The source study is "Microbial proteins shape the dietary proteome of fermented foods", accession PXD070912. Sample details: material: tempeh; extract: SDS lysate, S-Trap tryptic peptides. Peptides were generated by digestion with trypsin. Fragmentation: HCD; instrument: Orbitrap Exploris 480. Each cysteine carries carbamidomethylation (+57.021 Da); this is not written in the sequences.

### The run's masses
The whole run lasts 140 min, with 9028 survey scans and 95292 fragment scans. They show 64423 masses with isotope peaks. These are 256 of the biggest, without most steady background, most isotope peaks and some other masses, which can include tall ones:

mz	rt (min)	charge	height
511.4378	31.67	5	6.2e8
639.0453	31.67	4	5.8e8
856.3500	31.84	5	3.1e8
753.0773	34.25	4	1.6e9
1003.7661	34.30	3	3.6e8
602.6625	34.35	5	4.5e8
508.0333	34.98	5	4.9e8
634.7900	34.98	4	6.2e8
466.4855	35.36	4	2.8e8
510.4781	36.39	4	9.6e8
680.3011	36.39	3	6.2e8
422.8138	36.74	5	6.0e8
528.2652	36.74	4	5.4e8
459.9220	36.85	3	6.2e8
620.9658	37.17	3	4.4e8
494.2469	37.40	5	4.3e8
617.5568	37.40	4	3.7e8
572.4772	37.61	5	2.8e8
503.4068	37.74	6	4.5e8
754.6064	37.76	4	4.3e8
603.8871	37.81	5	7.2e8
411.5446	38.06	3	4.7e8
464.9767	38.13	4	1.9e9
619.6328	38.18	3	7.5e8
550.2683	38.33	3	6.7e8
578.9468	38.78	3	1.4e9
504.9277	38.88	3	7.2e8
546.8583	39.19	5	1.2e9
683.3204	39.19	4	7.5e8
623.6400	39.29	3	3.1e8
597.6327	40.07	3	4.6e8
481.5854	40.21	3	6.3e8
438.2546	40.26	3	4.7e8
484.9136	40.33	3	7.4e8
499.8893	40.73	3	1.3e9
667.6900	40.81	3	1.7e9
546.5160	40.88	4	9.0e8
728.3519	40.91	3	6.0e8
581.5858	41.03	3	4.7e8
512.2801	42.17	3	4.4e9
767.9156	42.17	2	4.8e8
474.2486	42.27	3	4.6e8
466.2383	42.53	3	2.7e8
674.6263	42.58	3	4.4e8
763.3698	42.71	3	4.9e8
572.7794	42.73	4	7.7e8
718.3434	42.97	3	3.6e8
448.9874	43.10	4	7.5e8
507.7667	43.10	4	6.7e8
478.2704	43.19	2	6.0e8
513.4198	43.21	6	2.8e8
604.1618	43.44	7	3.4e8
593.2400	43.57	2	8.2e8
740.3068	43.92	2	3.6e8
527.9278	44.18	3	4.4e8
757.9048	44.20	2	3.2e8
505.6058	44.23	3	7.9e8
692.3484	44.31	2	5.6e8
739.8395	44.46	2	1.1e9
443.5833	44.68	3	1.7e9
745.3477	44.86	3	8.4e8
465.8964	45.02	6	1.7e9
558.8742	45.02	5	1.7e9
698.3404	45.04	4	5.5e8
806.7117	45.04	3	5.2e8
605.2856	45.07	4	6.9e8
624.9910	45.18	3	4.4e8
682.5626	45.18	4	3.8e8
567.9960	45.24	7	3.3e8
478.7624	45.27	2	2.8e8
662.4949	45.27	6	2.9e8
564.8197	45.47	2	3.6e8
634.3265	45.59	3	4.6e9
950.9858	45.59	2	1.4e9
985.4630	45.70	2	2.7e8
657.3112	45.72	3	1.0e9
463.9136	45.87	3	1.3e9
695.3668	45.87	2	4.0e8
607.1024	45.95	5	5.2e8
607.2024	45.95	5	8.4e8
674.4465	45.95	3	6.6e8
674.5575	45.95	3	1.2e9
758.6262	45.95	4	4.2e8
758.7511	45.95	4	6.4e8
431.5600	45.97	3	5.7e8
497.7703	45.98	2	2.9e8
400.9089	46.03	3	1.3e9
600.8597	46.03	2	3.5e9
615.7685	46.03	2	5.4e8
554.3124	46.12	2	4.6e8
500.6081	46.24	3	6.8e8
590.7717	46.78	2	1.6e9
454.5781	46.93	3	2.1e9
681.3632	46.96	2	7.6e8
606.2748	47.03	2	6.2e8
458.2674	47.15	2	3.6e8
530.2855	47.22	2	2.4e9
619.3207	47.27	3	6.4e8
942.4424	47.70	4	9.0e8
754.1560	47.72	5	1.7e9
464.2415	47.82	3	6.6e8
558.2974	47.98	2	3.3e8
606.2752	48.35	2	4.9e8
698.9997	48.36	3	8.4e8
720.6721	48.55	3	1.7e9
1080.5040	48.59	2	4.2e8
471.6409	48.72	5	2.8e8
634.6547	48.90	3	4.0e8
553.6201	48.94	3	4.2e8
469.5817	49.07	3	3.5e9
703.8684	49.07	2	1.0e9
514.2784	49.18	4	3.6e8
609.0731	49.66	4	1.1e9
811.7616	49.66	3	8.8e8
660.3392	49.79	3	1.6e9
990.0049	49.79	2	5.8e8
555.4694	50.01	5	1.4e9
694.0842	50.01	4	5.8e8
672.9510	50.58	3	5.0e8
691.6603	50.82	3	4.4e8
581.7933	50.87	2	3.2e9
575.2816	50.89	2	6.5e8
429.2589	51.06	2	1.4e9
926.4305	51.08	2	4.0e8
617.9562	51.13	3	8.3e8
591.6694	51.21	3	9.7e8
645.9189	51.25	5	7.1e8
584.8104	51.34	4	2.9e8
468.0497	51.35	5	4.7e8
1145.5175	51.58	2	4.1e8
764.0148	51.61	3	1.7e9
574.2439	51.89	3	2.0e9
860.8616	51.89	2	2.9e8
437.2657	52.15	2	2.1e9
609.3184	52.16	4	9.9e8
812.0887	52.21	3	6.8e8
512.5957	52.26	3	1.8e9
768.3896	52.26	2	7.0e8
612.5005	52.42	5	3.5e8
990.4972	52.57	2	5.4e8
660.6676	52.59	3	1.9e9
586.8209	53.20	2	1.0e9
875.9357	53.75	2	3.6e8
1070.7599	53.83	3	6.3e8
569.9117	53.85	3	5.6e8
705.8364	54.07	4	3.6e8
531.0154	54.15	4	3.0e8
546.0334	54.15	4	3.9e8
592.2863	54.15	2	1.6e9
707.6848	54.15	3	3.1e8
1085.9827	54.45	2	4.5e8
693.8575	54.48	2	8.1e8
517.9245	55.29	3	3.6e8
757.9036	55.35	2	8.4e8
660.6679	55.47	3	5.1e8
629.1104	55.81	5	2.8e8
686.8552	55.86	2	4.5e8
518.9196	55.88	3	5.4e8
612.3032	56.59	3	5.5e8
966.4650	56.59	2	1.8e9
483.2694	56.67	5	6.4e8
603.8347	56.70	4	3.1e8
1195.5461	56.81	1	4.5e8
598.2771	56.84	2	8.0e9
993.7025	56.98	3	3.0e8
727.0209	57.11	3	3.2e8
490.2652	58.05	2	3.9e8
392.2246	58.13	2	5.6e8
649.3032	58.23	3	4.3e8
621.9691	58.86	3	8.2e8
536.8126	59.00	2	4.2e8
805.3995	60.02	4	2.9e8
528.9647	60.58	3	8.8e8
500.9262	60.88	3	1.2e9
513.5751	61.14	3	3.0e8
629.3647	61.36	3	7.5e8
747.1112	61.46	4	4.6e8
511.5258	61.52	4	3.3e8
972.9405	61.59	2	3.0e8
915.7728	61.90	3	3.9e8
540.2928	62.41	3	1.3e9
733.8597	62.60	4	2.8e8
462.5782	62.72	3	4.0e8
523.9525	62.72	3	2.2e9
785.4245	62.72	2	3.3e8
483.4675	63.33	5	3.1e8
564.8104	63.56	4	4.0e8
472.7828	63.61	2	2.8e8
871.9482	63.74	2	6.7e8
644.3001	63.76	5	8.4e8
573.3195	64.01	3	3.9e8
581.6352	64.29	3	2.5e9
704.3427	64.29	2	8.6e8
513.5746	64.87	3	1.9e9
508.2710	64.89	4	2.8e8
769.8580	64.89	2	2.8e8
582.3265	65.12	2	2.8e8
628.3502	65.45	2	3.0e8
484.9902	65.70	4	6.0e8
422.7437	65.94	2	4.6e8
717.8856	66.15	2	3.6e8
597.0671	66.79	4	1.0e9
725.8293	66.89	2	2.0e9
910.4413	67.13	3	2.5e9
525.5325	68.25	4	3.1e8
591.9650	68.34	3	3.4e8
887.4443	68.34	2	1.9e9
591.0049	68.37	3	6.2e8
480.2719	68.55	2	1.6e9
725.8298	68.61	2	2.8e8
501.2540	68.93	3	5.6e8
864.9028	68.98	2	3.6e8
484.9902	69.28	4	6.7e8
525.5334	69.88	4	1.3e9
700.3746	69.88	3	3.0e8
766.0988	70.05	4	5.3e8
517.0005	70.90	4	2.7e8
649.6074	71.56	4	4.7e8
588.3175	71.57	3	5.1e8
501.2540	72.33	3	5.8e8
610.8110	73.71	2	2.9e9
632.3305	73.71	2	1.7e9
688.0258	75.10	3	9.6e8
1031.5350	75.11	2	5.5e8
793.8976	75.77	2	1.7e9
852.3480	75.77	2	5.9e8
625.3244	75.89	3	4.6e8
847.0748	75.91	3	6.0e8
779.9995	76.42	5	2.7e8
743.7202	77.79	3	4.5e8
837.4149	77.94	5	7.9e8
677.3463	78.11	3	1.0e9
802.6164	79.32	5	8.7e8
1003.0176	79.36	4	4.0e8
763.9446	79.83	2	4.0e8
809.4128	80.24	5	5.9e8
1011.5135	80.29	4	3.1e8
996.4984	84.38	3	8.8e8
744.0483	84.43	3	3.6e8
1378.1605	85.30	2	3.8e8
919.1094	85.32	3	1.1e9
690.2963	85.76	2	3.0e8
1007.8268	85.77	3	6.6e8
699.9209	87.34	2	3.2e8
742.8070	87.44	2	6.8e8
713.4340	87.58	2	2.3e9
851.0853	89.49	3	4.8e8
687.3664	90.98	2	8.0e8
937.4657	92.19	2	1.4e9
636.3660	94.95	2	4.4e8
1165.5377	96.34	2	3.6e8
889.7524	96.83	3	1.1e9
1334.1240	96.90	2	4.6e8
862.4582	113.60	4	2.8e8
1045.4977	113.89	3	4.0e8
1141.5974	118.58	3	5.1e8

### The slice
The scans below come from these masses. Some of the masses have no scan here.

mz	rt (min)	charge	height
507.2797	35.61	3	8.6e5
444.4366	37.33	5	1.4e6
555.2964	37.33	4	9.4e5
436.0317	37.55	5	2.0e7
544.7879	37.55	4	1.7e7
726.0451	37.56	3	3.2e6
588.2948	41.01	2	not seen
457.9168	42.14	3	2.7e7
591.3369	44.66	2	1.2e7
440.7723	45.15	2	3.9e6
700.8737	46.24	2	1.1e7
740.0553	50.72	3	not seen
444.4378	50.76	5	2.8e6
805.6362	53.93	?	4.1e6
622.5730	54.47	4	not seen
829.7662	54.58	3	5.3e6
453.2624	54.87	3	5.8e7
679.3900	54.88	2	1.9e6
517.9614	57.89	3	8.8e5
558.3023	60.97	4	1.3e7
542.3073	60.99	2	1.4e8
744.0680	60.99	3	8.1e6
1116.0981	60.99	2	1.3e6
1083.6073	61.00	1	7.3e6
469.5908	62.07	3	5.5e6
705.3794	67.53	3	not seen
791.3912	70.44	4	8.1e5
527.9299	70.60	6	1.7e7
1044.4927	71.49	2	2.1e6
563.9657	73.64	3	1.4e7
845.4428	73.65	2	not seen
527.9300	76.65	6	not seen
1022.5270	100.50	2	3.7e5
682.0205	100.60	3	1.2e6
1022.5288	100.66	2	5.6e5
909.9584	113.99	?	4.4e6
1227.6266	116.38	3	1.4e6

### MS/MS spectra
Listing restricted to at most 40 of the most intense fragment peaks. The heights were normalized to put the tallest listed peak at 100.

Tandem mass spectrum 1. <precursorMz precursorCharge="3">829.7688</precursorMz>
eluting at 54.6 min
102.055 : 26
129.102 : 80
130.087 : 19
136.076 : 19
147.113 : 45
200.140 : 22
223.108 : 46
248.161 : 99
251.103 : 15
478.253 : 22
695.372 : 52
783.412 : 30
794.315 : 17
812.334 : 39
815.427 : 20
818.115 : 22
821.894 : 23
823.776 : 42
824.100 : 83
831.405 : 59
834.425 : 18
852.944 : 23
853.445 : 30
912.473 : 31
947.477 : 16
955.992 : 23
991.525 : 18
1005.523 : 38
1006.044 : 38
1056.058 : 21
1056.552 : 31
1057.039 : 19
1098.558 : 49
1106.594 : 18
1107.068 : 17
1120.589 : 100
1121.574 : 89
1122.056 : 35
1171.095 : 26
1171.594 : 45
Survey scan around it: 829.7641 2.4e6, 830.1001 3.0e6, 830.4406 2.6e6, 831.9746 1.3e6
Peaks accounted for:
ion	m/z
Imm-E	102.06
y1-H2O	129.10
y1-NH3	130.09
y1	147.11
a3	200.14
y2	248.16
y4	478.25
y13²⁺	695.37
b8	783.41
prec-NH3³⁺	824.10
b16²⁺	834.43
y16²⁺	852.94
y16²⁺ 13C	853.45
b18²⁺	912.47
b19-NH3²⁺	947.48
b19²⁺	955.99
b20²⁺	1005.52
b21²⁺	1056.06
b21²⁺ 13C	1056.55
b11	1098.56
y21-H2O²⁺	1121.57
b23²⁺	1171.10
y22-NH3²⁺	1171.59
Interpretation: AGVVGRQDISDVARNEGVSVTETK
Chance of being right: 0.90

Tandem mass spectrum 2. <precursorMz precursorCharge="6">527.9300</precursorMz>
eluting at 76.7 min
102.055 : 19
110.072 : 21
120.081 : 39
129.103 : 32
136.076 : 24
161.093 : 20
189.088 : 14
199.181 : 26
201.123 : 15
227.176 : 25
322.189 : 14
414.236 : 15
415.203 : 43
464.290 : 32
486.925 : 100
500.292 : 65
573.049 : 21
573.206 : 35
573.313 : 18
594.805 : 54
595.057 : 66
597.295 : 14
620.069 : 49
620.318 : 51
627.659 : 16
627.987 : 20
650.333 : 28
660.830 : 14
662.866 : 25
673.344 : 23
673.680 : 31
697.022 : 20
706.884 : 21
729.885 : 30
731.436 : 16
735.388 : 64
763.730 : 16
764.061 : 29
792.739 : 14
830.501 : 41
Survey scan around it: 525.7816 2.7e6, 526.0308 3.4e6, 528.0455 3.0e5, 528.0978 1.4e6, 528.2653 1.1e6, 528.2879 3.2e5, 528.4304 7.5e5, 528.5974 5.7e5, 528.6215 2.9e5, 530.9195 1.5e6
Peaks accounted for:
ion	m/z
Imm-E	102.06
Imm-H	110.07
Imm-F	120.08
a2	129.10
y2	322.19
y11³⁺	486.93
y15³⁺	627.66
y16³⁺	673.34
y16³⁺ 13C	673.68
y17³⁺	697.02
y11²⁺	729.89
y19³⁺	763.73
y19³⁺ 13C	764.06
y20³⁺	792.74
Interpretation: VGDADDITSSLAHAHVDWRETDKAHIFR
Chance of being right: 0.90

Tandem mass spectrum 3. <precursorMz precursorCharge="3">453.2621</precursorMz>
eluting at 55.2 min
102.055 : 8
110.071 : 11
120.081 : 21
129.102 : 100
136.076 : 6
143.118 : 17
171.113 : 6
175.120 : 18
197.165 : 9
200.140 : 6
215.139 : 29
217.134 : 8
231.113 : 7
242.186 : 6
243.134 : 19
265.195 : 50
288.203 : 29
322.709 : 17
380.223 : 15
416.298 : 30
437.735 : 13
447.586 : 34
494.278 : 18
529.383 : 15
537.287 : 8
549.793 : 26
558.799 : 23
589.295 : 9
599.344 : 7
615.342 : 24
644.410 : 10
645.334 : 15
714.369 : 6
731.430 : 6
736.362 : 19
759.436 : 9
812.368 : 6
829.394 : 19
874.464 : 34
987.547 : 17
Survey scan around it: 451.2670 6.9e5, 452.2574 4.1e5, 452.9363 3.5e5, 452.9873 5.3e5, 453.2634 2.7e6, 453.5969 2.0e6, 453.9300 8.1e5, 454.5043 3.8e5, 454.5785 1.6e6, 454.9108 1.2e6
Peaks accounted for:
ion	m/z
Imm-E	102.06
y1	175.12
y3-NH3²⁺	200.14
int LE-CO	215.14
b2	242.19
int LE	243.13
y4²⁺	265.20
y2	288.20
y5²⁺	322.71
y6²⁺	380.22
y3	416.30
y7²⁺	437.74
prec-NH3³⁺	447.59
y8²⁺	494.28
y4	529.38
y9-H2O²⁺	549.79
y9²⁺	558.80
b5	599.34
y10²⁺	615.34
y5	644.41
b6	714.37
y6	759.44
b7-NH3	812.37
b7	829.39
y7	874.46
y8	987.55
Interpretation: KLEIDDDLKLR
Chance of being right: 0.99

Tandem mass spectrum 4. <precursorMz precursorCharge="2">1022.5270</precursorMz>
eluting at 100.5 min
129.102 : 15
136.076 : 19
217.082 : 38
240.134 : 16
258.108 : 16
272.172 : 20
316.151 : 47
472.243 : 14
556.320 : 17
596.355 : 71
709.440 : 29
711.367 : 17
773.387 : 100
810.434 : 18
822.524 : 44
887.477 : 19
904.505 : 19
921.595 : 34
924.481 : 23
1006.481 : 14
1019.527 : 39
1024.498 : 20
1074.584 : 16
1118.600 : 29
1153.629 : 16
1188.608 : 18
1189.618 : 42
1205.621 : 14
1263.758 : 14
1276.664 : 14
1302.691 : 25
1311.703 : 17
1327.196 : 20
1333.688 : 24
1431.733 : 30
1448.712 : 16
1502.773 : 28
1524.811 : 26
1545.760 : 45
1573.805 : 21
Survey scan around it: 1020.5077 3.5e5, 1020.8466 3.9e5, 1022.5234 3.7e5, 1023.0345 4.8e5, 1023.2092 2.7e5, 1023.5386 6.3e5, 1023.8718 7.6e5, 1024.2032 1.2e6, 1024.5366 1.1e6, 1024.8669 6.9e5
Peaks accounted for:
ion	m/z
b3	258.11
y2	272.17
b5	472.24
y5	556.32
y8	887.48
y11	1188.61
Interpretation: AGELTAAELDSVMTVVANPR
Chance of being right: 0.90

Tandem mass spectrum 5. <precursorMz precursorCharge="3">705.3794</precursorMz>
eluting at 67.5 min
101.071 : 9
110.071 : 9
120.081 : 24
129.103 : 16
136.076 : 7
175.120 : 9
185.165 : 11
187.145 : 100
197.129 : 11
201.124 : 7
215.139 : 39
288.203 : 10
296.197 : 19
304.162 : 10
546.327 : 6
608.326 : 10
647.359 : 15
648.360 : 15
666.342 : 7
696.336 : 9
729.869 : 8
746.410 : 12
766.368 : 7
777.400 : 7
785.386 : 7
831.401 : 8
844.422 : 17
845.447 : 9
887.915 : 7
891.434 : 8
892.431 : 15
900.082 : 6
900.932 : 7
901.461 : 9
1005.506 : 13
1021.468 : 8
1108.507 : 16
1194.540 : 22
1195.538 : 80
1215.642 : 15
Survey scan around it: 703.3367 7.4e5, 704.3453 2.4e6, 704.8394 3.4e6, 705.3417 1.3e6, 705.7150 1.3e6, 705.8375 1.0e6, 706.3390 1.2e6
Peaks accounted for:
ion	m/z
Imm-Q	101.07
y1-H2O	129.10
a2	187.15
b2-H2O	197.13
int TV	201.12
b2	215.14
b3-H2O	296.20
y5	546.33
y11²⁺	608.33
y14²⁺	729.87
y7	746.41
y15-NH3²⁺	785.39
y16²⁺	844.42
y9	1005.51
y11	1215.64
Interpretation: ITVITQGADPICVAEDGKVK
Chance of being right: 0.90

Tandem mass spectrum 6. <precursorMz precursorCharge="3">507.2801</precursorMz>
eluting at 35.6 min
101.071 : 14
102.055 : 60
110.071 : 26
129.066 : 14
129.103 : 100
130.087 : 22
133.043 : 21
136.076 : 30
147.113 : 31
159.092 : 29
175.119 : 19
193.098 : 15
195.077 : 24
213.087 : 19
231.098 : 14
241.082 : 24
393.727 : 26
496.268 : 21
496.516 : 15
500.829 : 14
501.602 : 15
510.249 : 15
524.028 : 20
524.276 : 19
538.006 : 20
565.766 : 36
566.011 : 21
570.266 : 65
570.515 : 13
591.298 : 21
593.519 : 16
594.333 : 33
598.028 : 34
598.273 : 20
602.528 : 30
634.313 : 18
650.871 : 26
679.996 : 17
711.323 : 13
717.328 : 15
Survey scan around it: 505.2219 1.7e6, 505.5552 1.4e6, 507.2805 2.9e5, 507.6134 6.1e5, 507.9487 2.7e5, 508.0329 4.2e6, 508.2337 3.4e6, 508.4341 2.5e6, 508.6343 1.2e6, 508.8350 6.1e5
Peaks accounted for:
ion	m/z
Imm-Q	101.07
Imm-E	102.06
y1-H2O	129.10
y1-NH3	130.09
Imm-Y	136.08
y1	147.11
prec-NH3³⁺	501.60
b6-H2O	594.33
Interpretation: ILRN(+0.98)GGKNVQEYK
Chance of being right: 0.30
Not ruled out: ILRNGGKN(+0.98)VQEYK, 0.10

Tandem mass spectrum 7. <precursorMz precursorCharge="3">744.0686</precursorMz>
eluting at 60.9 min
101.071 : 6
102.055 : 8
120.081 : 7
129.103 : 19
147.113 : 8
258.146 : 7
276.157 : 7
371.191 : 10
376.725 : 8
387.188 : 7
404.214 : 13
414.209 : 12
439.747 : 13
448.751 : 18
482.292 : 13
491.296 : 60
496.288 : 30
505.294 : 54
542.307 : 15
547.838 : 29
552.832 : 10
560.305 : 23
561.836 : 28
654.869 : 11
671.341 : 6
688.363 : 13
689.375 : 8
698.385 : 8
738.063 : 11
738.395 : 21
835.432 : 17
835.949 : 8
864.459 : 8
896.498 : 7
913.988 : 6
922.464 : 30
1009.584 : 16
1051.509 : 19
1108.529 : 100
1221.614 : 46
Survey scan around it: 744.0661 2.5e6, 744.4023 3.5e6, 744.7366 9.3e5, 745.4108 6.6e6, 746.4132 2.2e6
Peaks accounted for:
ion	m/z
Imm-Q	101.07
Imm-E	102.06
Imm-F	120.08
y1-H2O	129.10
y1	147.11
y2-H2O	258.15
y2	276.16
b6²⁺	376.73
y3-NH3	387.19
y3	404.21
b3	414.21
b8-H2O²⁺	439.75
b8²⁺	448.75
b9-H2O²⁺	496.29
b9²⁺	505.29
b4	542.31
b10-H2O²⁺	552.83
y5	560.31
b10²⁺	561.84
b12²⁺	654.87
y6-NH3	671.34
y6	688.36
b13-H2O²⁺	689.38
b13²⁺	698.39
prec-H2O³⁺	738.06
prec-NH3³⁺	738.40
y7	835.43
b15²⁺	835.95
b16²⁺	864.46
b8	896.50
b17²⁺	913.99
y8	922.46
b9	1009.58
y9	1051.51
y10	1108.53
y11	1221.61
Interpretation: REQKPLGSIIGESFQGVQEK
Chance of being right: 0.99

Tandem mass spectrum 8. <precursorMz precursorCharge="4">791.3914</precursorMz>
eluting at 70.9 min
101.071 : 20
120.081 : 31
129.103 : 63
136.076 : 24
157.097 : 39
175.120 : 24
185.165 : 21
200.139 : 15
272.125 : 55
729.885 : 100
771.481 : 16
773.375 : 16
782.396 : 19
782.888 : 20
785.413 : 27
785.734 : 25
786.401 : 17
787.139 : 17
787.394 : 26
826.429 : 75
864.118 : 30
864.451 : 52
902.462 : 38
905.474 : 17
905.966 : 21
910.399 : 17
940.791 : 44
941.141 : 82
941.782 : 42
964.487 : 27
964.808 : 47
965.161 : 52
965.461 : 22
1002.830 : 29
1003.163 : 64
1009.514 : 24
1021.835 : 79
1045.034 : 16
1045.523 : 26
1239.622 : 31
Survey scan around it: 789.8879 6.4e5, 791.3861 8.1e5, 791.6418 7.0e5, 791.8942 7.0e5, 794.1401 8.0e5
Peaks accounted for:
ion	m/z
Imm-F	120.08
a2	129.10
b2	157.10
y1	175.12
int KA	200.14
b3	272.13
y11²⁺	729.89
y6	771.48
prec-NH3⁴⁺	787.14
y12²⁺	787.39
y21³⁺	826.43
y22³⁺	864.12
y22³⁺ 13C	864.45
y23³⁺	902.46
y14²⁺	905.47
y24³⁺	940.79
y25³⁺	964.49
y26³⁺	1002.83
y26³⁺ 13C	1003.16
y16²⁺	1009.51
y27³⁺	1021.84
y17²⁺	1045.03
Interpretation: VGDADDITSSLAHAHVDWRETDKAHIFR
Chance of being right: 0.90

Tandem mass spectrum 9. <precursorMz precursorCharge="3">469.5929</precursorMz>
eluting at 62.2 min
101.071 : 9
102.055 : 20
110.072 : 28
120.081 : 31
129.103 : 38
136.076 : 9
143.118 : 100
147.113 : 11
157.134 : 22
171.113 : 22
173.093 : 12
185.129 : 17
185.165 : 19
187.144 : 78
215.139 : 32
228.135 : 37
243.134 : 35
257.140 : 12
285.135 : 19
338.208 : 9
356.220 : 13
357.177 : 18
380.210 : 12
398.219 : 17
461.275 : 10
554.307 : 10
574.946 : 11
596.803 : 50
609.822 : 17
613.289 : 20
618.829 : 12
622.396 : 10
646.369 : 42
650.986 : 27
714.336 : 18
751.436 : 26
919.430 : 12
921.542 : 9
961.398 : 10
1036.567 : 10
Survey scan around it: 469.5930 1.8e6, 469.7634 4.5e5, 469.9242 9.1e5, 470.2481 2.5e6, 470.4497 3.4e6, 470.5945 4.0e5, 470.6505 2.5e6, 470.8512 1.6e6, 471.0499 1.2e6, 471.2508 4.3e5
Peaks accounted for:
ion	m/z
Imm-E	102.06
y1-H2O	129.10
Imm-Y	136.08
a2	143.12
y1	147.11
b2	171.11
int ADGI	357.18
y8²⁺	461.28
y10²⁺	554.31
y11-H2O²⁺	609.82
y11²⁺	618.83
y5	622.40
y6	751.44
y8	921.54
y9	1036.57
Interpretation: GIEADGIEALYKK
Chance of being right: 0.99

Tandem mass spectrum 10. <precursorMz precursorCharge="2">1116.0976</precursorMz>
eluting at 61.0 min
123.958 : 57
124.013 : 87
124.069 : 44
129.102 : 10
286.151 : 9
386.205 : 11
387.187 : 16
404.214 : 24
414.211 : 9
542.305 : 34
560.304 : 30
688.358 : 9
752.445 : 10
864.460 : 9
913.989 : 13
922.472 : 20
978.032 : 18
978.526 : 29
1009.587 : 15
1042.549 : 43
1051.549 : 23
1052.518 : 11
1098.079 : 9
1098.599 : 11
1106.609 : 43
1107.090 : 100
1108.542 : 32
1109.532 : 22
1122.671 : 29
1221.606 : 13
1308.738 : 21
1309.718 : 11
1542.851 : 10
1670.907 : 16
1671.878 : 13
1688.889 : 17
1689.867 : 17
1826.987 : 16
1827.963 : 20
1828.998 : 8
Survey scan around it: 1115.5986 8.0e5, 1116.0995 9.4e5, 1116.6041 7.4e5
Peaks accounted for:
ion	m/z
y1-H2O	129.10
b2	286.15
y3-H2O	386.21
y3-NH3	387.19
y3	404.21
b3	414.21
b4	542.31
y5	560.30
y6	688.36
b6	752.45
b16²⁺	864.46
b17²⁺	913.99
y8	922.47
b18²⁺	978.03
b18²⁺ 13C	978.53
b9	1009.59
b19²⁺	1042.55
prec-H2O²⁺	1106.61
prec-NH3²⁺	1107.09
y10	1108.54
b10	1122.67
y11	1221.61
b12	1308.74
b14	1542.85
b15	1670.91
y16-NH3	1671.88
y16	1688.89
b17	1826.99
Interpretation: REQKPLGSIIGESFQGVQEK selected as M+1
Chance of being right: 0.99

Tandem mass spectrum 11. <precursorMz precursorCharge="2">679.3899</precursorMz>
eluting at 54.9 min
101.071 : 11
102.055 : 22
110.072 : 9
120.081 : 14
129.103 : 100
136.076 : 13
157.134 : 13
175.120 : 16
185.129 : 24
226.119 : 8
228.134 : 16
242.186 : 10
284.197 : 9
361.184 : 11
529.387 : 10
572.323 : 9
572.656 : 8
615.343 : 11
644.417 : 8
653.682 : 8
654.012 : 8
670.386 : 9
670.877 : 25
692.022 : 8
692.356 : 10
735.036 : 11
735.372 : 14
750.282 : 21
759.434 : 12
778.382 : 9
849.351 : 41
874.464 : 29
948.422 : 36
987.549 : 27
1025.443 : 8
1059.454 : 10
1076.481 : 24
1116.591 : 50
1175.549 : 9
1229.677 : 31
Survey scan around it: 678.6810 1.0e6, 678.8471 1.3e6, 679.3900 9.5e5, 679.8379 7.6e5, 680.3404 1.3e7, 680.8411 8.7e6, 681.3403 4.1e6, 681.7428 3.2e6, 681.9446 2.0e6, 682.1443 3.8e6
Same neutral mass as scan 3, at another charge and at about the same time. The peaks in common include scan 3's b2, y1, y4, y5, y6, y7, y8 and y10²⁺.
Peaks accounted for:
ion	m/z
Imm-E	102.06
y1	175.12
b2	242.19
y4	529.39
y10²⁺	615.34
y5	644.42
prec-H2O²⁺	670.39
prec-NH3²⁺	670.88
y6	759.43
y7	874.46
y8	987.55
y9	1116.59
y10	1229.68
Interpretation: KLEIDDDLKLR
Chance of being right: 0.99

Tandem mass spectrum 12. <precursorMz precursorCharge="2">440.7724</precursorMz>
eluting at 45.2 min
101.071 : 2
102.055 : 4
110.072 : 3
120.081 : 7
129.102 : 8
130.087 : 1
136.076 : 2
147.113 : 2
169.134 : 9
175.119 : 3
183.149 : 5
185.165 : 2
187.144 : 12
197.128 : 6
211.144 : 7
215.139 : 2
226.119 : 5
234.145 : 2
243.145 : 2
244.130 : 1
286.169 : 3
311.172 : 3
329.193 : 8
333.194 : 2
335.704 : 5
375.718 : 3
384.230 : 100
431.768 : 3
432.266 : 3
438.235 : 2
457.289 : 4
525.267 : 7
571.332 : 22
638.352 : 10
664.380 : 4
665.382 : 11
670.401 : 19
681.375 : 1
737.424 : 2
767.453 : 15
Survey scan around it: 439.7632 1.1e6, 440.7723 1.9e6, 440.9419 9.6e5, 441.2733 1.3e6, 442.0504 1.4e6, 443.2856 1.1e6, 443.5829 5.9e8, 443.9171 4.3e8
Peaks accounted for:
ion	m/z
int PV-CO	169.13
y1	175.12
a2	183.15
int PV	197.13
b2	211.14
int NK	243.15
y5²⁺	286.17
int PVN	311.17
y3	329.19
y6²⁺	335.70
y7-NH3²⁺	375.72
y7²⁺	384.23
prec-H2O²⁺	431.77
prec-H2O²⁺ 13C	432.27
y4	457.29
y5	571.33
y6	670.40
y7	767.45
Interpretation: IPVNKPGR
Chance of being right: 0.99

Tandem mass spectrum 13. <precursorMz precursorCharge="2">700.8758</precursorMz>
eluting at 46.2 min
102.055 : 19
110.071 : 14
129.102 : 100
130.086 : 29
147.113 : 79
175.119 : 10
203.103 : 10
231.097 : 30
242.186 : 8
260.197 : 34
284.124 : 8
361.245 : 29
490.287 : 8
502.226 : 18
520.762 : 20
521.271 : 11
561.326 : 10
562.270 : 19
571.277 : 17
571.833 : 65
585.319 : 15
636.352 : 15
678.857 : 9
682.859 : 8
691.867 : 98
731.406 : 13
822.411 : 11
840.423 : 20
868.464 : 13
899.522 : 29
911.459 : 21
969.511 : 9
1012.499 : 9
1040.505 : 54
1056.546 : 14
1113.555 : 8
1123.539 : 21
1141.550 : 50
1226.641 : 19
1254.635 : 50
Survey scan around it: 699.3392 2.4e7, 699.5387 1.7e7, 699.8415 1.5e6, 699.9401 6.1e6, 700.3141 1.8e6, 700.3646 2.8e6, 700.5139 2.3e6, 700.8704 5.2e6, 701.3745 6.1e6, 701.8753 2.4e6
Peaks accounted for:
ion	m/z
a1	102.06
y1-H2O	129.10
y1-NH3	130.09
y1	147.11
a2	231.10
y2-H2O	242.19
y2	260.20
y3	361.25
y4	490.29
b4	502.23
y5	561.33
b11-H2O²⁺	562.27
b11²⁺	571.28
y11²⁺	571.83
y12²⁺	636.35
prec-H2O²⁺	691.87
b8-H2O	822.41
b8	840.42
y9	899.52
b9	911.46
b10	1040.51
a11	1113.56
b11-H2O	1123.54
b11	1141.55
a12	1226.64
b12	1254.64
Interpretation: EESRPGAIAETLK
Chance of being right: 0.99

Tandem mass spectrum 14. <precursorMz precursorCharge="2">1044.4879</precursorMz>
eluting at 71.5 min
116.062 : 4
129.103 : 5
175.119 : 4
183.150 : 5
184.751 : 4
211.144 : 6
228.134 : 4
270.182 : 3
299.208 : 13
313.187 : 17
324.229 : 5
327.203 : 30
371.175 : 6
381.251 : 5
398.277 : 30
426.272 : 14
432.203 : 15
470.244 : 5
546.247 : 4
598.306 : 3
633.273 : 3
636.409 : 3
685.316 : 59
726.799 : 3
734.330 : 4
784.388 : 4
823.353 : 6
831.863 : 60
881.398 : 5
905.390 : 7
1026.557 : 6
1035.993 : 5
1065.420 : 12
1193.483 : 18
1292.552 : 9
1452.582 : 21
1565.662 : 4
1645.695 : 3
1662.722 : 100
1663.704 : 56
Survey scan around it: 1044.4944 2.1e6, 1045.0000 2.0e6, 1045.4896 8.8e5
Peaks accounted for:
ion	m/z
a2	129.10
y1	175.12
int PI-CO	183.15
int PI	211.14
int VQ	228.13
b3	270.18
a4	299.21
b4	327.20
int PIC	371.18
a5	398.28
b5	426.27
y3	432.20
int VPIC	470.24
y4	546.25
int PICVQ	598.31
y5	633.27
b7	636.41
y12²⁺	726.80
y6	734.33
y14-NH3²⁺	823.35
y14²⁺	831.86
y15²⁺	881.40
y8	905.39
prec-NH3²⁺	1035.99
y9	1065.42
y10	1193.48
y11	1292.55
y12	1452.58
y13	1565.66
y14-NH3	1645.70
y14	1662.72
Interpretation: VGIGVPICVQCGNTSNPCR
Chance of being right: 0.90

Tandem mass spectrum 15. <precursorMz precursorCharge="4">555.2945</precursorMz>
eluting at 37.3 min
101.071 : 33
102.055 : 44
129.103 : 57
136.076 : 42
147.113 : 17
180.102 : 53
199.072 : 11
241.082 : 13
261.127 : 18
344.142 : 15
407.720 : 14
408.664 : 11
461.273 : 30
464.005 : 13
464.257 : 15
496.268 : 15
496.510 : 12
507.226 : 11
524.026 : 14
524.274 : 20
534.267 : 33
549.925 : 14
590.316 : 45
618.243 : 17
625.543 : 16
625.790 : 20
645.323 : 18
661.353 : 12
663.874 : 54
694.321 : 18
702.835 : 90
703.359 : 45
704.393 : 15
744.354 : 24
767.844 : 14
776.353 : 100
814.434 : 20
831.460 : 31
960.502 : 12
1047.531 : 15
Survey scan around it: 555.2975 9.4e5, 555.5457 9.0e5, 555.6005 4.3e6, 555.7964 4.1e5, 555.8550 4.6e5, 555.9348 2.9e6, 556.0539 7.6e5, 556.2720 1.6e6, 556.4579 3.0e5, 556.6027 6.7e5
Peaks accounted for:
ion	m/z
Imm-Q	101.07
y1-H2O	129.10
Imm-Y	136.08
y1	147.11
y12²⁺	663.87
Interpretation: YQTKGDAQPNQDDLKIGKAK
Chance of being right: 0.60
Probably co-isolated: IM(+15.99)DNQSEQLEGKEK [z=3] - b2 261.13, y4 461.27, y5 590.32, y7 831.46, y8 960.50, y9 1047.53

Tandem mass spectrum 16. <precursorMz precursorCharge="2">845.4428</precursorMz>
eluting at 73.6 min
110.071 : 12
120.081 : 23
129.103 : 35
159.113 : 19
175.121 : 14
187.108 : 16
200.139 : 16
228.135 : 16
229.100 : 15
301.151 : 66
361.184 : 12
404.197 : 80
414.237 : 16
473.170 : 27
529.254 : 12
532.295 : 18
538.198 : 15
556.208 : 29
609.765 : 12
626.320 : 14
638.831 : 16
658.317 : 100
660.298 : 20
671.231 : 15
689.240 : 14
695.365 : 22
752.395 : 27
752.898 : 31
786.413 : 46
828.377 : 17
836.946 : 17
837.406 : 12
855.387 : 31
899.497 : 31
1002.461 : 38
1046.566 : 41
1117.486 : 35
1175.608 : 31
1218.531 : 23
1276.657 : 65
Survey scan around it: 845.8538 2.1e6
Peaks accounted for:
ion	m/z
Imm-F	120.08
a2	159.11
y1	175.12
b2	187.11
int NI-CO	200.14
int NI	228.14
b3	301.15
y3	361.18
b4	414.24
b6-H2O	626.32
y11²⁺	638.83
y6	658.32
y13²⁺	752.40
y13²⁺ 13C	752.90
y7	786.41
y8	899.50
y9	1046.57
y10	1175.61
y11	1276.66
Interpretation: SVNITEFLKPAEGER
Chance of being right: 0.99

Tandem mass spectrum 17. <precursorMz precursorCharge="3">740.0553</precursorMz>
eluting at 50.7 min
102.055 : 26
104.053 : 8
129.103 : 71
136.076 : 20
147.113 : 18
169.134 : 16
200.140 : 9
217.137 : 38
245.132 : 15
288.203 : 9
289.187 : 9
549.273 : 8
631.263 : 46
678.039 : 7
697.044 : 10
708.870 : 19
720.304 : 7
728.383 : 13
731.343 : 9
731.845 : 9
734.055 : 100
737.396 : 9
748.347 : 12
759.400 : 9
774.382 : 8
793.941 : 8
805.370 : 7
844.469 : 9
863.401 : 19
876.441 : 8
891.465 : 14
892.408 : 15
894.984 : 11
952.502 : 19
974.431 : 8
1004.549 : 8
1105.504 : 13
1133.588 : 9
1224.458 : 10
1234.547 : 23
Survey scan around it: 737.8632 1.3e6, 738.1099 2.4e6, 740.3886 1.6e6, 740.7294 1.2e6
Peaks accounted for:
ion	m/z
a1	102.06
y1-H2O	129.10
y1	147.11
y2-H2O	200.14
y3	289.19
y20³⁺	678.04
y21³⁺	697.04
prec-H2O³⁺	734.06
y15²⁺	737.40
y8	748.35
y16²⁺	793.94
y17²⁺	844.47
y9	876.44
y18²⁺	894.98
y19²⁺	952.50
Interpretation: EGKDTTLGKLGELKDSAADAAK
Chance of being right: 0.90

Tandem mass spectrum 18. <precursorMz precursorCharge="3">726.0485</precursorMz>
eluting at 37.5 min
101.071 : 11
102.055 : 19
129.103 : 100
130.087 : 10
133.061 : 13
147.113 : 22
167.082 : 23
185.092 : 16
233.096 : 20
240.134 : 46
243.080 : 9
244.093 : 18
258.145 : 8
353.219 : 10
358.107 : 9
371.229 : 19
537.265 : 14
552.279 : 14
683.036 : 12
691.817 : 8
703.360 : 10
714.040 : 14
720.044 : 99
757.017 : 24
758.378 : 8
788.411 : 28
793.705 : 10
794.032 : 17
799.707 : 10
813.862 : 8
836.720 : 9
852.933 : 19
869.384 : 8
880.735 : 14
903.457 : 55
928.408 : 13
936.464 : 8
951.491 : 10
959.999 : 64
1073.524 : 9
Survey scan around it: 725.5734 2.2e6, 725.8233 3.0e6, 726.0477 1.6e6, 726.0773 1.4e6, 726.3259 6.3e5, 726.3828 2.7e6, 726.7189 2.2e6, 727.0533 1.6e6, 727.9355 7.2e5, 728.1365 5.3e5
Peaks accounted for:
ion	m/z
Imm-Q	101.07
a1	102.06
y1-H2O	129.10
y1-NH3	130.09
y1	147.11
b2-H2O	240.13
int DQ	244.09
b2	258.15
b3-H2O	353.22
b3	371.23
y9²⁺	537.27
y18³⁺	683.04
y12²⁺	703.36
prec-H2O³⁺	720.04
y14²⁺	788.41
y15²⁺	852.93
y16²⁺	903.46
y8	936.46
y17-NH3²⁺	951.49
y17²⁺	960.00
y9	1073.52
Interpretation: EKLTEGLGFKHDQESTTKK
Chance of being right: 0.90

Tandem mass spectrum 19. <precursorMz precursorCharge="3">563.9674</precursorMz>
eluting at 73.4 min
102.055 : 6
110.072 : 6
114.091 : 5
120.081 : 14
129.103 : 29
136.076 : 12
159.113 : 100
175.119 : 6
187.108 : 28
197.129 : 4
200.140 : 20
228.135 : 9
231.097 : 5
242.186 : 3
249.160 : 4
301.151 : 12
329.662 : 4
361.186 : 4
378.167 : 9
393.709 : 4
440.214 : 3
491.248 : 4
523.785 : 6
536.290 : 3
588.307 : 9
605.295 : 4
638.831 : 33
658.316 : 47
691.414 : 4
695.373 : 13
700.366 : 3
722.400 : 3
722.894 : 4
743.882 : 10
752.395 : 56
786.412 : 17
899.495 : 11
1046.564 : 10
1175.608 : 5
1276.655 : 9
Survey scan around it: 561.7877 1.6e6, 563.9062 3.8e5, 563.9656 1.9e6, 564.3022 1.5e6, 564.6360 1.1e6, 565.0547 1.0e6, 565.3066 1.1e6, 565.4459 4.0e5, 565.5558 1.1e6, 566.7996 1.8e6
The same neutral mass as scan 16, at another charge and at about the same time. The peaks in common include scan 16's y6, y7, y8, y9, y10, y11, y11²⁺ and y13²⁺.
Peaks accounted for:
ion	m/z
Imm-E	102.06
Imm-F	120.08
a2	159.11
y1	175.12
b2	187.11
int NI-CO	200.14
int NI	228.14
int TE	231.10
int LK	242.19
b3	301.15
y6²⁺	329.66
y3	361.19
int TEF	378.17
y7²⁺	393.71
int ITEF	491.25
y9²⁺	523.79
y10²⁺	588.31
y11²⁺	638.83
y6	658.32
y12²⁺	695.37
y13-NH3²⁺	743.88
y13²⁺	752.40
y7	786.41
y8	899.50
y9	1046.56
y10	1175.61
y11	1276.66
Interpretation: SVNITEFLKPAEGER
Chance of being right: 0.99

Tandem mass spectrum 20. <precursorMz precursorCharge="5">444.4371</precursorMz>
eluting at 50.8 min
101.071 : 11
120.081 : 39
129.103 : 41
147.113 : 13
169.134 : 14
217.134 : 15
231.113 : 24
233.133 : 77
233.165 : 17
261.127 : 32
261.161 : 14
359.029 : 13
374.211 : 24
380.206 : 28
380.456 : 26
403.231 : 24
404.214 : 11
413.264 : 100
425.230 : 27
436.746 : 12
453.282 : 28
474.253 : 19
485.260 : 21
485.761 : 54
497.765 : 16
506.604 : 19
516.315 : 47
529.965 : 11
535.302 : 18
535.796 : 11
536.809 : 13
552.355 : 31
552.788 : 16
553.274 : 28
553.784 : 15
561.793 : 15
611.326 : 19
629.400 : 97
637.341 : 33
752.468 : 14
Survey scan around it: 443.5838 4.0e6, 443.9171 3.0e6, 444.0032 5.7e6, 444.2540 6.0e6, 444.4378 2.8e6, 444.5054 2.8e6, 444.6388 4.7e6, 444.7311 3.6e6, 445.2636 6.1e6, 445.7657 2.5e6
Peaks accounted for:
ion	m/z
y1-H2O	129.10
y1	147.11
y4	404.21
Interpretation: EGKDTTLGKLGELKDSAADAAK
Chance of being right: 0.60

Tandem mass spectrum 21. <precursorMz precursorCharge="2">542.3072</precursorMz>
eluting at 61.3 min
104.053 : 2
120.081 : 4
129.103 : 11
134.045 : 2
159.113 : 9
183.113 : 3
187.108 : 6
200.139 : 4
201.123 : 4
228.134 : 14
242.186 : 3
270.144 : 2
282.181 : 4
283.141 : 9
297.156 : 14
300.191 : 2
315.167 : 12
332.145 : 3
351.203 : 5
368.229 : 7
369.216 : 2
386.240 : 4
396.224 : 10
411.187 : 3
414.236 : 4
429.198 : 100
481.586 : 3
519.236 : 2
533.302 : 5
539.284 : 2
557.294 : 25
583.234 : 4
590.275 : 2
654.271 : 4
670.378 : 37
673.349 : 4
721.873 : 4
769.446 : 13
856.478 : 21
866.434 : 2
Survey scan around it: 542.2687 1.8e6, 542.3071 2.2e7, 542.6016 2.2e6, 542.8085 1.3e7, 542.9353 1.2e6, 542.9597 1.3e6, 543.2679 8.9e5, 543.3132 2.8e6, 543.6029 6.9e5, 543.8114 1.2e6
Peaks accounted for:
ion	m/z
y1	134.05
int SV-CO	159.11
int LS-H2O	183.11
int SV	187.11
a3	200.14
int LS	201.12
b3	228.13
int IK	242.19
y5-H2O²⁺	270.14
int LSV-H2O	282.18
b4-H2O	297.16
int LSV	300.19
b4	315.17
y3	332.15
a5	386.24
b5-H2O	396.22
y4-H2O	411.19
b5	414.24
y4	429.20
prec-H2O²⁺	533.30
y5-H2O	539.28
y5	557.29
y6	670.38
y7	769.45
y8	856.48
Interpretation: GGLSVIKPPTD
Chance of being right: 0.99

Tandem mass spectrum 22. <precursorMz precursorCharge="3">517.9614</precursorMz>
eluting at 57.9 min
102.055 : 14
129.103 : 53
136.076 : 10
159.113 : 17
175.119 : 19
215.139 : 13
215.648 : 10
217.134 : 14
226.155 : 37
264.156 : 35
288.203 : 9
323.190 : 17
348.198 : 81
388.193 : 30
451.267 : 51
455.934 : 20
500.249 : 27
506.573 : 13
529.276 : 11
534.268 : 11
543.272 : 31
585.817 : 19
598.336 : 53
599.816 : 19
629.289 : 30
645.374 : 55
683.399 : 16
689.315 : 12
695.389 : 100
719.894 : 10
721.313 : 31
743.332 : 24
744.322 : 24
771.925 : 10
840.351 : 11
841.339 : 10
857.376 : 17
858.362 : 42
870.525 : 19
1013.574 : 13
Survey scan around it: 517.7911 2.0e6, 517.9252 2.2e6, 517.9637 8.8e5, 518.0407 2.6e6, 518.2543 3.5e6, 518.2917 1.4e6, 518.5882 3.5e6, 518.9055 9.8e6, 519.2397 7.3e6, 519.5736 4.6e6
Peaks accounted for:
ion	m/z
Imm-E	102.06
y1-H2O	129.10
a2	215.14
y13²⁺	719.89
Interpretation: IEAPKPSLTPEELK
Chance of being right: 0.60
Probably co-isolated: VREDENNPFYLR [z=3] - y1 175.12, y2 288.20, y3 451.27, b4 500.25, y4 598.34, b5 629.29, y5 695.39, b6 743.33, b7 857.38

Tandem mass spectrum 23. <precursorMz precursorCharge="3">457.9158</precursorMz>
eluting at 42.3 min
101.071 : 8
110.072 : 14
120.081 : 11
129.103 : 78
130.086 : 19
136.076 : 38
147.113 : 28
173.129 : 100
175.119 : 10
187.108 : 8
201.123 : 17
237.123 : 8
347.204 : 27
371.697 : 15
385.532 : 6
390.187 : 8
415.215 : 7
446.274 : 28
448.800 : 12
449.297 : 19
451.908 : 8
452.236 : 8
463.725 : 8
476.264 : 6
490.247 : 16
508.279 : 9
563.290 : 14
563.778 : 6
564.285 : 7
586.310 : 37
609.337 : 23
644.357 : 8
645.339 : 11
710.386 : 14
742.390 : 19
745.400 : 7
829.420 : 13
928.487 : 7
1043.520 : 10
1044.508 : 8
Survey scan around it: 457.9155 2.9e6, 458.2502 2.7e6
Peaks accounted for:
ion	m/z
Imm-H	110.07
Imm-F	120.08
y1-H2O	129.10
y1-NH3	130.09
y1	147.11
a2	173.13
int VS	187.11
b2	201.12
y6²⁺	371.70
y7²⁺	415.22
prec-H2O³⁺	451.91
prec-NH3³⁺	452.24
b9²⁺	490.25
y4	508.28
b10²⁺	563.78
b10²⁺ 13C	564.29
y10²⁺	586.31
y5	645.34
y6	742.39
y7	829.42
y8	928.49
y9	1043.52
Interpretation: TVKDVSPHDFVK
Chance of being right: 0.99

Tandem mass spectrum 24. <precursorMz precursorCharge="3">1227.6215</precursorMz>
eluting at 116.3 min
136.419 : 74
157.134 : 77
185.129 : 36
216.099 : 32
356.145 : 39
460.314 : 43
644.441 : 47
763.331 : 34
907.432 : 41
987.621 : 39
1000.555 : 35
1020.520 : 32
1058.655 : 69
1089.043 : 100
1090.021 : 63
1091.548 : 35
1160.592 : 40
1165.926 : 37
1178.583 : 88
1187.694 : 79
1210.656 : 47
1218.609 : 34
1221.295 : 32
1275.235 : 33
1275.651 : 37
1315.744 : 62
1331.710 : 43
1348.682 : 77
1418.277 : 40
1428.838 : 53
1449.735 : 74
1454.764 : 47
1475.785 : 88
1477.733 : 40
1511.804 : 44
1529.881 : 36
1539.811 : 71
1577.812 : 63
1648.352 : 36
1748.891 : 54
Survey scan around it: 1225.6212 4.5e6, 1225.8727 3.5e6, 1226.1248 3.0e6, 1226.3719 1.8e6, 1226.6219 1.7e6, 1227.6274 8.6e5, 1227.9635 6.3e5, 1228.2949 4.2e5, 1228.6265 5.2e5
Peaks accounted for:
ion	m/z
a2	157.13
b2	185.13
y4	460.31
y6	644.44
y9	987.62
y18²⁺	1000.56
y10	1058.66
y33³⁺	1165.93
y11	1187.69
y21²⁺	1210.66
prec-H2O³⁺	1221.30
y12	1315.74
y25²⁺	1418.28
y13	1428.84
y26²⁺	1475.79
y14	1529.88
y28²⁺	1539.81
Interpretation: AIGSGSEGADSSLQEQYNKDLTLQEAETIALSILK selected as M+1
Chance of being right: 0.80

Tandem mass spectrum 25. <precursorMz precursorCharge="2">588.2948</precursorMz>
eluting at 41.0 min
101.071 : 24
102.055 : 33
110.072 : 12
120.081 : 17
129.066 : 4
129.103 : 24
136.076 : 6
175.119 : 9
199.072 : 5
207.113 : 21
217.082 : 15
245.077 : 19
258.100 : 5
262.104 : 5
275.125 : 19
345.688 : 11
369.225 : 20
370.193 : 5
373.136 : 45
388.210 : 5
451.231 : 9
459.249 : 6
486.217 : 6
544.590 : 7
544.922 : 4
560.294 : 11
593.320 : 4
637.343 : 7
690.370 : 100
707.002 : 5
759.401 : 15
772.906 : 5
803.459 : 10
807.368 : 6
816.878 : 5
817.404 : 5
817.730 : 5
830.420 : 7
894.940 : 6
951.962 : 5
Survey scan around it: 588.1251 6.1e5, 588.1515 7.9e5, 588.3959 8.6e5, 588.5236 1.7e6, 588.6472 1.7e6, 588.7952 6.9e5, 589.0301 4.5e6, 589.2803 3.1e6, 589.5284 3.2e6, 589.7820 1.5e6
Peaks accounted for:
ion	m/z
Imm-Q	101.07
Imm-E	102.06
Imm-H	110.07
y1	175.12
a2	217.08
b2	245.08
y6²⁺	345.69
y3	369.23
b3	373.14
b4	486.22
y5	593.32
y6	690.37
y7	803.46
b7	807.37
Interpretation: DEQIPSHPPR
Chance of being right: 0.99

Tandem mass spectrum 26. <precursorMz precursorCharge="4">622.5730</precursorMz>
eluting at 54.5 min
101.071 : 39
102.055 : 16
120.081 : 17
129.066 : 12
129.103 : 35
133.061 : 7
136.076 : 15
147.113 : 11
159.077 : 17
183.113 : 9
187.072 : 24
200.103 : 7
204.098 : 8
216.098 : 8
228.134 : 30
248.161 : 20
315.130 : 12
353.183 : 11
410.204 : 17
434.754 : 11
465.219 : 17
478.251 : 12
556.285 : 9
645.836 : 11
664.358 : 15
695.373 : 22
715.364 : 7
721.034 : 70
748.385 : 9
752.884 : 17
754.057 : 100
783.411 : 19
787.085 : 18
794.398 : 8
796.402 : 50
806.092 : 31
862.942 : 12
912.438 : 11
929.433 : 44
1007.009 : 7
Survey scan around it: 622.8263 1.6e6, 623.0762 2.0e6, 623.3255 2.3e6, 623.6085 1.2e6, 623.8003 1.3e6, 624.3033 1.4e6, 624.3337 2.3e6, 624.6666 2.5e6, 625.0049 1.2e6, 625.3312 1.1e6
The same neutral mass as scan 1, in a different charge state and at about the same time. Recurring here: scan 1's b8, y1, y2, y4 and y13²⁺.
Peaks accounted for:
ion	m/z
a2	101.07
Imm-E	102.06
b2	129.07
y1-H2O	129.10
y1	147.11
int EG-CO	159.08
int EG	187.07
b3	228.13
y2	248.16
y4	478.25
y12²⁺	645.84
y6	664.36
y13²⁺	695.37
y20³⁺	721.03
y14²⁺	752.88
y21³⁺	754.06
b8	783.41
y22³⁺	787.09
y15²⁺	796.40
y23³⁺	806.09
b17²⁺	862.94
Interpretation: AGVVGRQDISDVARNEGVSVTETK
Chance of being right: 0.99

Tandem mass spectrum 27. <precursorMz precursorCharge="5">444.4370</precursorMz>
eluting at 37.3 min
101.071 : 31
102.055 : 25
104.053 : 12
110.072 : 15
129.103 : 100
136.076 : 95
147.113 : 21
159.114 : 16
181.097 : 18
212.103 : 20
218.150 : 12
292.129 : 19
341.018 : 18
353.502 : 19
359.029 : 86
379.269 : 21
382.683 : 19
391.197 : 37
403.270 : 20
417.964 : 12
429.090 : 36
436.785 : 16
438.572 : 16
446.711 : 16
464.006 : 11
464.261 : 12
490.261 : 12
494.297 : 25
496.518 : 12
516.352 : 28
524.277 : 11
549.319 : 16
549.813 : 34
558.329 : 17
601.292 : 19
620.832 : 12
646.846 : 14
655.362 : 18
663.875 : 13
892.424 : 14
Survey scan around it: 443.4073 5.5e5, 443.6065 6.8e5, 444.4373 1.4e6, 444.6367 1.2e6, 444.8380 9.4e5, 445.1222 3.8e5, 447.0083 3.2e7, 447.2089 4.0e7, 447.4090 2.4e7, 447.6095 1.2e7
Peaks accounted for:
ion	m/z
Imm-Q	101.07
y1-H2O	129.10
Imm-Y	136.08
y1	147.11
int PN	212.10
y2	218.15
b2	292.13
y7²⁺	379.27
b7²⁺	382.68
y4	403.27
y8²⁺	436.79
b8²⁺	446.71
y9²⁺	494.30
y5	516.35
y10-H2O²⁺	549.32
y10-NH3²⁺	549.81
y10²⁺	558.33
y12-NH3²⁺	655.36
y12²⁺	663.88
b8	892.42
Interpretation: YQTKGDAQPNQDDLKIGKAK
Chance of being right: 0.99

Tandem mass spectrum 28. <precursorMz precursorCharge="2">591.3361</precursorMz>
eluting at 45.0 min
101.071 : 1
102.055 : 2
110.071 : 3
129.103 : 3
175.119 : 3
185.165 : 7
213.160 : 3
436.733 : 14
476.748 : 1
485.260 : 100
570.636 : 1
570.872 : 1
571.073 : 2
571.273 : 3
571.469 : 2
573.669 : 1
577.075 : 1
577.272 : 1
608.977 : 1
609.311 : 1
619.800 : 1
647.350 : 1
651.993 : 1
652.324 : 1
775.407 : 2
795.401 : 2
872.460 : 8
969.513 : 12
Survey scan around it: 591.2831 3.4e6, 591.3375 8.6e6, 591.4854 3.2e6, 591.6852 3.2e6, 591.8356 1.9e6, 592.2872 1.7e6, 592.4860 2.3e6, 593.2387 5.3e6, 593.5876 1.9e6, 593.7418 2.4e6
Peaks accounted for:
ion	m/z
Imm-Q	101.07
Imm-E	102.06
y1	175.12
a2	185.17
b2	213.16
y7²⁺	436.73
y8-NH3²⁺	476.75
y8²⁺	485.26
y5	647.35
y6	775.41
y7	872.46
y8	969.51
Interpretation: LVPPQESQKR
Chance of being right: 0.99

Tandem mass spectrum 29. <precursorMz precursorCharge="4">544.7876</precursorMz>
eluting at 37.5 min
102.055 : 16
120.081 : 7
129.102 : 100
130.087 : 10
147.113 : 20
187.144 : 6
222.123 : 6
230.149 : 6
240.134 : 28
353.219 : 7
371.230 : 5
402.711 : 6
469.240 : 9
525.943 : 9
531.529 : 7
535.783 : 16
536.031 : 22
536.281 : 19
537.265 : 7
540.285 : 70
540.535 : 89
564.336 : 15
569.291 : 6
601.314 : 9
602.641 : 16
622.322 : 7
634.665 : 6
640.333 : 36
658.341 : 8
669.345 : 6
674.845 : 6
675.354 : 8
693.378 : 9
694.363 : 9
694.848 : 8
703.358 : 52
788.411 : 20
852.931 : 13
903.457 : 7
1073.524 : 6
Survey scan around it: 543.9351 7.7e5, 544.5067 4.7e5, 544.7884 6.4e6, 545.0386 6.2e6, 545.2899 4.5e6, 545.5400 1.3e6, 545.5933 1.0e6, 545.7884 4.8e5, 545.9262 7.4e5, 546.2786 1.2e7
Same neutral mass as scan 18, at another charge and at about the same time. Shared peaks include that scan's b3, y1, y9, y9²⁺, y12²⁺, y14²⁺, y15²⁺ and y16²⁺.
Peaks accounted for:
ion	m/z
a1	102.06
Imm-F	120.08
y1-H2O	129.10
y1-NH3	130.09
y1	147.11
a2	230.15
b2-H2O	240.13
b3-H2O	353.22
b3	371.23
y7-NH3²⁺	402.71
y12³⁺	469.24
y14³⁺	525.94
y9²⁺	537.27
prec-H2O⁴⁺	540.29
prec-NH3⁴⁺	540.54
y5	564.34
b5	601.31
y16³⁺	602.64
y17³⁺	640.33
b6	658.34
b12-H2O²⁺	669.35
y11²⁺	674.85
y6	693.38
y12-NH3²⁺	694.85
y12²⁺	703.36
y14²⁺	788.41
y15²⁺	852.93
y16²⁺	903.46
y9	1073.52
Interpretation: EKLTEGLGFKHDQESTTKK
Chance of being right: 0.99

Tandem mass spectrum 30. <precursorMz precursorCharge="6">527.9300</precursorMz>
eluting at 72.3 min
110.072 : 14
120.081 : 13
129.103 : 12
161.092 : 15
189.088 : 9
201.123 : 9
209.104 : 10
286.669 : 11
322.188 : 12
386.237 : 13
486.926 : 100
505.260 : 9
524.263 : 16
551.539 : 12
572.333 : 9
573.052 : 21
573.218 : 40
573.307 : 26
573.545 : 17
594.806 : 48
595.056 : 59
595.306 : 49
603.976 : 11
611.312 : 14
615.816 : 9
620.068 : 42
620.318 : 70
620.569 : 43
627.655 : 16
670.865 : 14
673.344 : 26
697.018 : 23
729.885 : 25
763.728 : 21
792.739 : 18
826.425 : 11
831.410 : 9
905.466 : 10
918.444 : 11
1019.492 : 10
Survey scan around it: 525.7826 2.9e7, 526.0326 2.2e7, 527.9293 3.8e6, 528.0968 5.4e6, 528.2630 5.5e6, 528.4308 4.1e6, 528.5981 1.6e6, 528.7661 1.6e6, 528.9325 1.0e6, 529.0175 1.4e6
The same precursor as scan 2, but 4 min earlier. Recurring here: that scan's y2, y11²⁺, y11³⁺, y15³⁺, y16³⁺, y17³⁺, y19³⁺ and y20³⁺.
Peaks accounted for:
ion	m/z
Imm-H	110.07
Imm-F	120.08
a2	129.10
int TS-CO	161.09
int TS	189.09
int SL	201.12
int AH	209.10
y4²⁺	286.67
y2	322.19
y6²⁺	386.24
y11³⁺	486.93
y4	572.33
b6	573.22
y14³⁺	603.98
y15³⁺	627.66
y16³⁺	673.34
y17³⁺	697.02
y11²⁺	729.89
y19³⁺	763.73
y20³⁺	792.74
y21³⁺	826.43
y14²⁺	905.47
Interpretation: VGDADDITSSLAHAHVDWRETDKAHIFR
Chance of being right: 0.90

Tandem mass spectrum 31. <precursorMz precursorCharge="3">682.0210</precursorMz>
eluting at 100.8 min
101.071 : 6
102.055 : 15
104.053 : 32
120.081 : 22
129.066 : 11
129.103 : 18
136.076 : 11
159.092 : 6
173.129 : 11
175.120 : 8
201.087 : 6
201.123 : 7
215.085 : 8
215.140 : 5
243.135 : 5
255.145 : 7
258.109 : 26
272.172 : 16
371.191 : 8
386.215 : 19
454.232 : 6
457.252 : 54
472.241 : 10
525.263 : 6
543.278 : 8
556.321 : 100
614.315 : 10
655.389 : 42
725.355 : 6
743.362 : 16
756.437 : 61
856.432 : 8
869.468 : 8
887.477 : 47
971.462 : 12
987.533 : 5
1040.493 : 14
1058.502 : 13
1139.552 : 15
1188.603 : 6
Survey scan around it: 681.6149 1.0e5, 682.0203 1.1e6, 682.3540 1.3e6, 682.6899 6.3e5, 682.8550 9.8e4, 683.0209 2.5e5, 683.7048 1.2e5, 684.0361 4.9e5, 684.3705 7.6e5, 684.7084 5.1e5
The same neutral mass as scan 4, in a different charge state and at about the same time. Recurring here: scan 4's b3, b5, y2, y5, y8 and y11.
Peaks accounted for:
ion	m/z
a2	101.07
Imm-E	102.06
Imm-M	104.05
b2	129.07
int TV-CO	173.13
y1	175.12
int AE	201.09
int TV	201.12
int LT	215.14
int EL	243.14
y2-NH3	255.15
b3	258.11
y2	272.17
b4	371.19
y3	386.22
b5-H2O	454.23
y4	457.25
b5	472.24
b6-H2O	525.26
b6	543.28
y5	556.32
b7	614.32
y6	655.39
b8-H2O	725.36
b8	743.36
y7	756.44
y8-H2O	869.47
y8	887.48
b10	971.46
b11-H2O	1040.49
b11	1058.50
b12-H2O	1139.55
y11	1188.60
Interpretation: AGELTAAELDSVMTVVANPR
Chance of being right: 0.99

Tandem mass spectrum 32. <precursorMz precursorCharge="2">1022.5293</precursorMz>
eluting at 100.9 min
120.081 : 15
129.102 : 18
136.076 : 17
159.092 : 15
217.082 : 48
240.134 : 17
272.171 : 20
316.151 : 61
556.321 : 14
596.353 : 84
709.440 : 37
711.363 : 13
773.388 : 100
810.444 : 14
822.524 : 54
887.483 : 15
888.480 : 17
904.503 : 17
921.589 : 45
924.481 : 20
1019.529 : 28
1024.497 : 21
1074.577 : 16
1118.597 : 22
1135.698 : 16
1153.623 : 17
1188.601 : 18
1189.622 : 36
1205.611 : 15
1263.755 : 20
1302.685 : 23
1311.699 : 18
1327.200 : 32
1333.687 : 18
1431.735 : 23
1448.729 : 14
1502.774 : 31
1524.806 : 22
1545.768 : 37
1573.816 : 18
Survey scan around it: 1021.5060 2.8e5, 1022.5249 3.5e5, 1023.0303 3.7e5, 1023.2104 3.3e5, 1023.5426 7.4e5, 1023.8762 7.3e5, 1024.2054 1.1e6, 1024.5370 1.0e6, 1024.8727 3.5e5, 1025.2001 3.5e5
Same neutral mass as scan 31, at another charge and at about the same time. Shared peaks include that scan's y2, y5, y8 and y11.
Peaks accounted for:
ion	m/z
y2	272.17
y5	556.32
y8	887.48
y8 13C	888.48
y11	1188.60
Interpretation: AGELTAAELDSVMTVVANPR
Chance of being right: 0.60

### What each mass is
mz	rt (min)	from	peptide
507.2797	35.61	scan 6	ILRN(+0.98)GGKNVQEYK (only a guess)
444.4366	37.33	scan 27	YQTKGDAQPNQDDLKIGKAK
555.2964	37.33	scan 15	YQTKGDAQPNQDDLKIGKAK (uncertain)
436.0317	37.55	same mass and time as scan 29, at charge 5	EKLTEGLGFKHDQESTTKK
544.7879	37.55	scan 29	EKLTEGLGFKHDQESTTKK
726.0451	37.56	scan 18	EKLTEGLGFKHDQESTTKK
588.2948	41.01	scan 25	DEQIPSHPPR
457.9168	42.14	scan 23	TVKDVSPHDFVK
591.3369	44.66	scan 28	LVPPQESQKR
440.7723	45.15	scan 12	IPVNKPGR
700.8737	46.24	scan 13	EESRPGAIAETLK
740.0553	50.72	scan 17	EGKDTTLGKLGELKDSAADAAK
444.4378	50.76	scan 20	EGKDTTLGKLGELKDSAADAAK (uncertain)
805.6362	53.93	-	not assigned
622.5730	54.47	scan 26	AGVVGRQDISDVARNEGVSVTETK
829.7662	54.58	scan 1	AGVVGRQDISDVARNEGVSVTETK
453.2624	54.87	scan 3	KLEIDDDLKLR
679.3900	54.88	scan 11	KLEIDDDLKLR
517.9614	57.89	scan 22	IEAPKPSLTPEELK (uncertain)
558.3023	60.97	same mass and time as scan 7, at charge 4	REQKPLGSIIGESFQGVQEK
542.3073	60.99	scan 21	GGLSVIKPPTD
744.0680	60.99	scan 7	REQKPLGSIIGESFQGVQEK
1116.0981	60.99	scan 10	REQKPLGSIIGESFQGVQEK selected as M+1
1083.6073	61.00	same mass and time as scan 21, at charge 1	GGLSVIKPPTD
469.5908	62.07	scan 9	GIEADGIEALYKK
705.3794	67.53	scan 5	ITVITQGADPICVAEDGKVK
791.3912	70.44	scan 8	VGDADDITSSLAHAHVDWRETDKAHIFR
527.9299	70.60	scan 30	VGDADDITSSLAHAHVDWRETDKAHIFR
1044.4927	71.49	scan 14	VGIGVPICVQCGNTSNPCR
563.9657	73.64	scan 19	SVNITEFLKPAEGER
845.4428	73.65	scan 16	SVNITEFLKPAEGER
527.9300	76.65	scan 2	VGDADDITSSLAHAHVDWRETDKAHIFR
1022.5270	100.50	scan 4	AGELTAAELDSVMTVVANPR
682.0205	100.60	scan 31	AGELTAAELDSVMTVVANPR
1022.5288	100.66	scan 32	AGELTAAELDSVMTVVANPR (uncertain)
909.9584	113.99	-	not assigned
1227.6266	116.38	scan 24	AIGSGSEGADSSLQEQYNKDLTLQEAETIALSILK selected as M+1 (uncertain)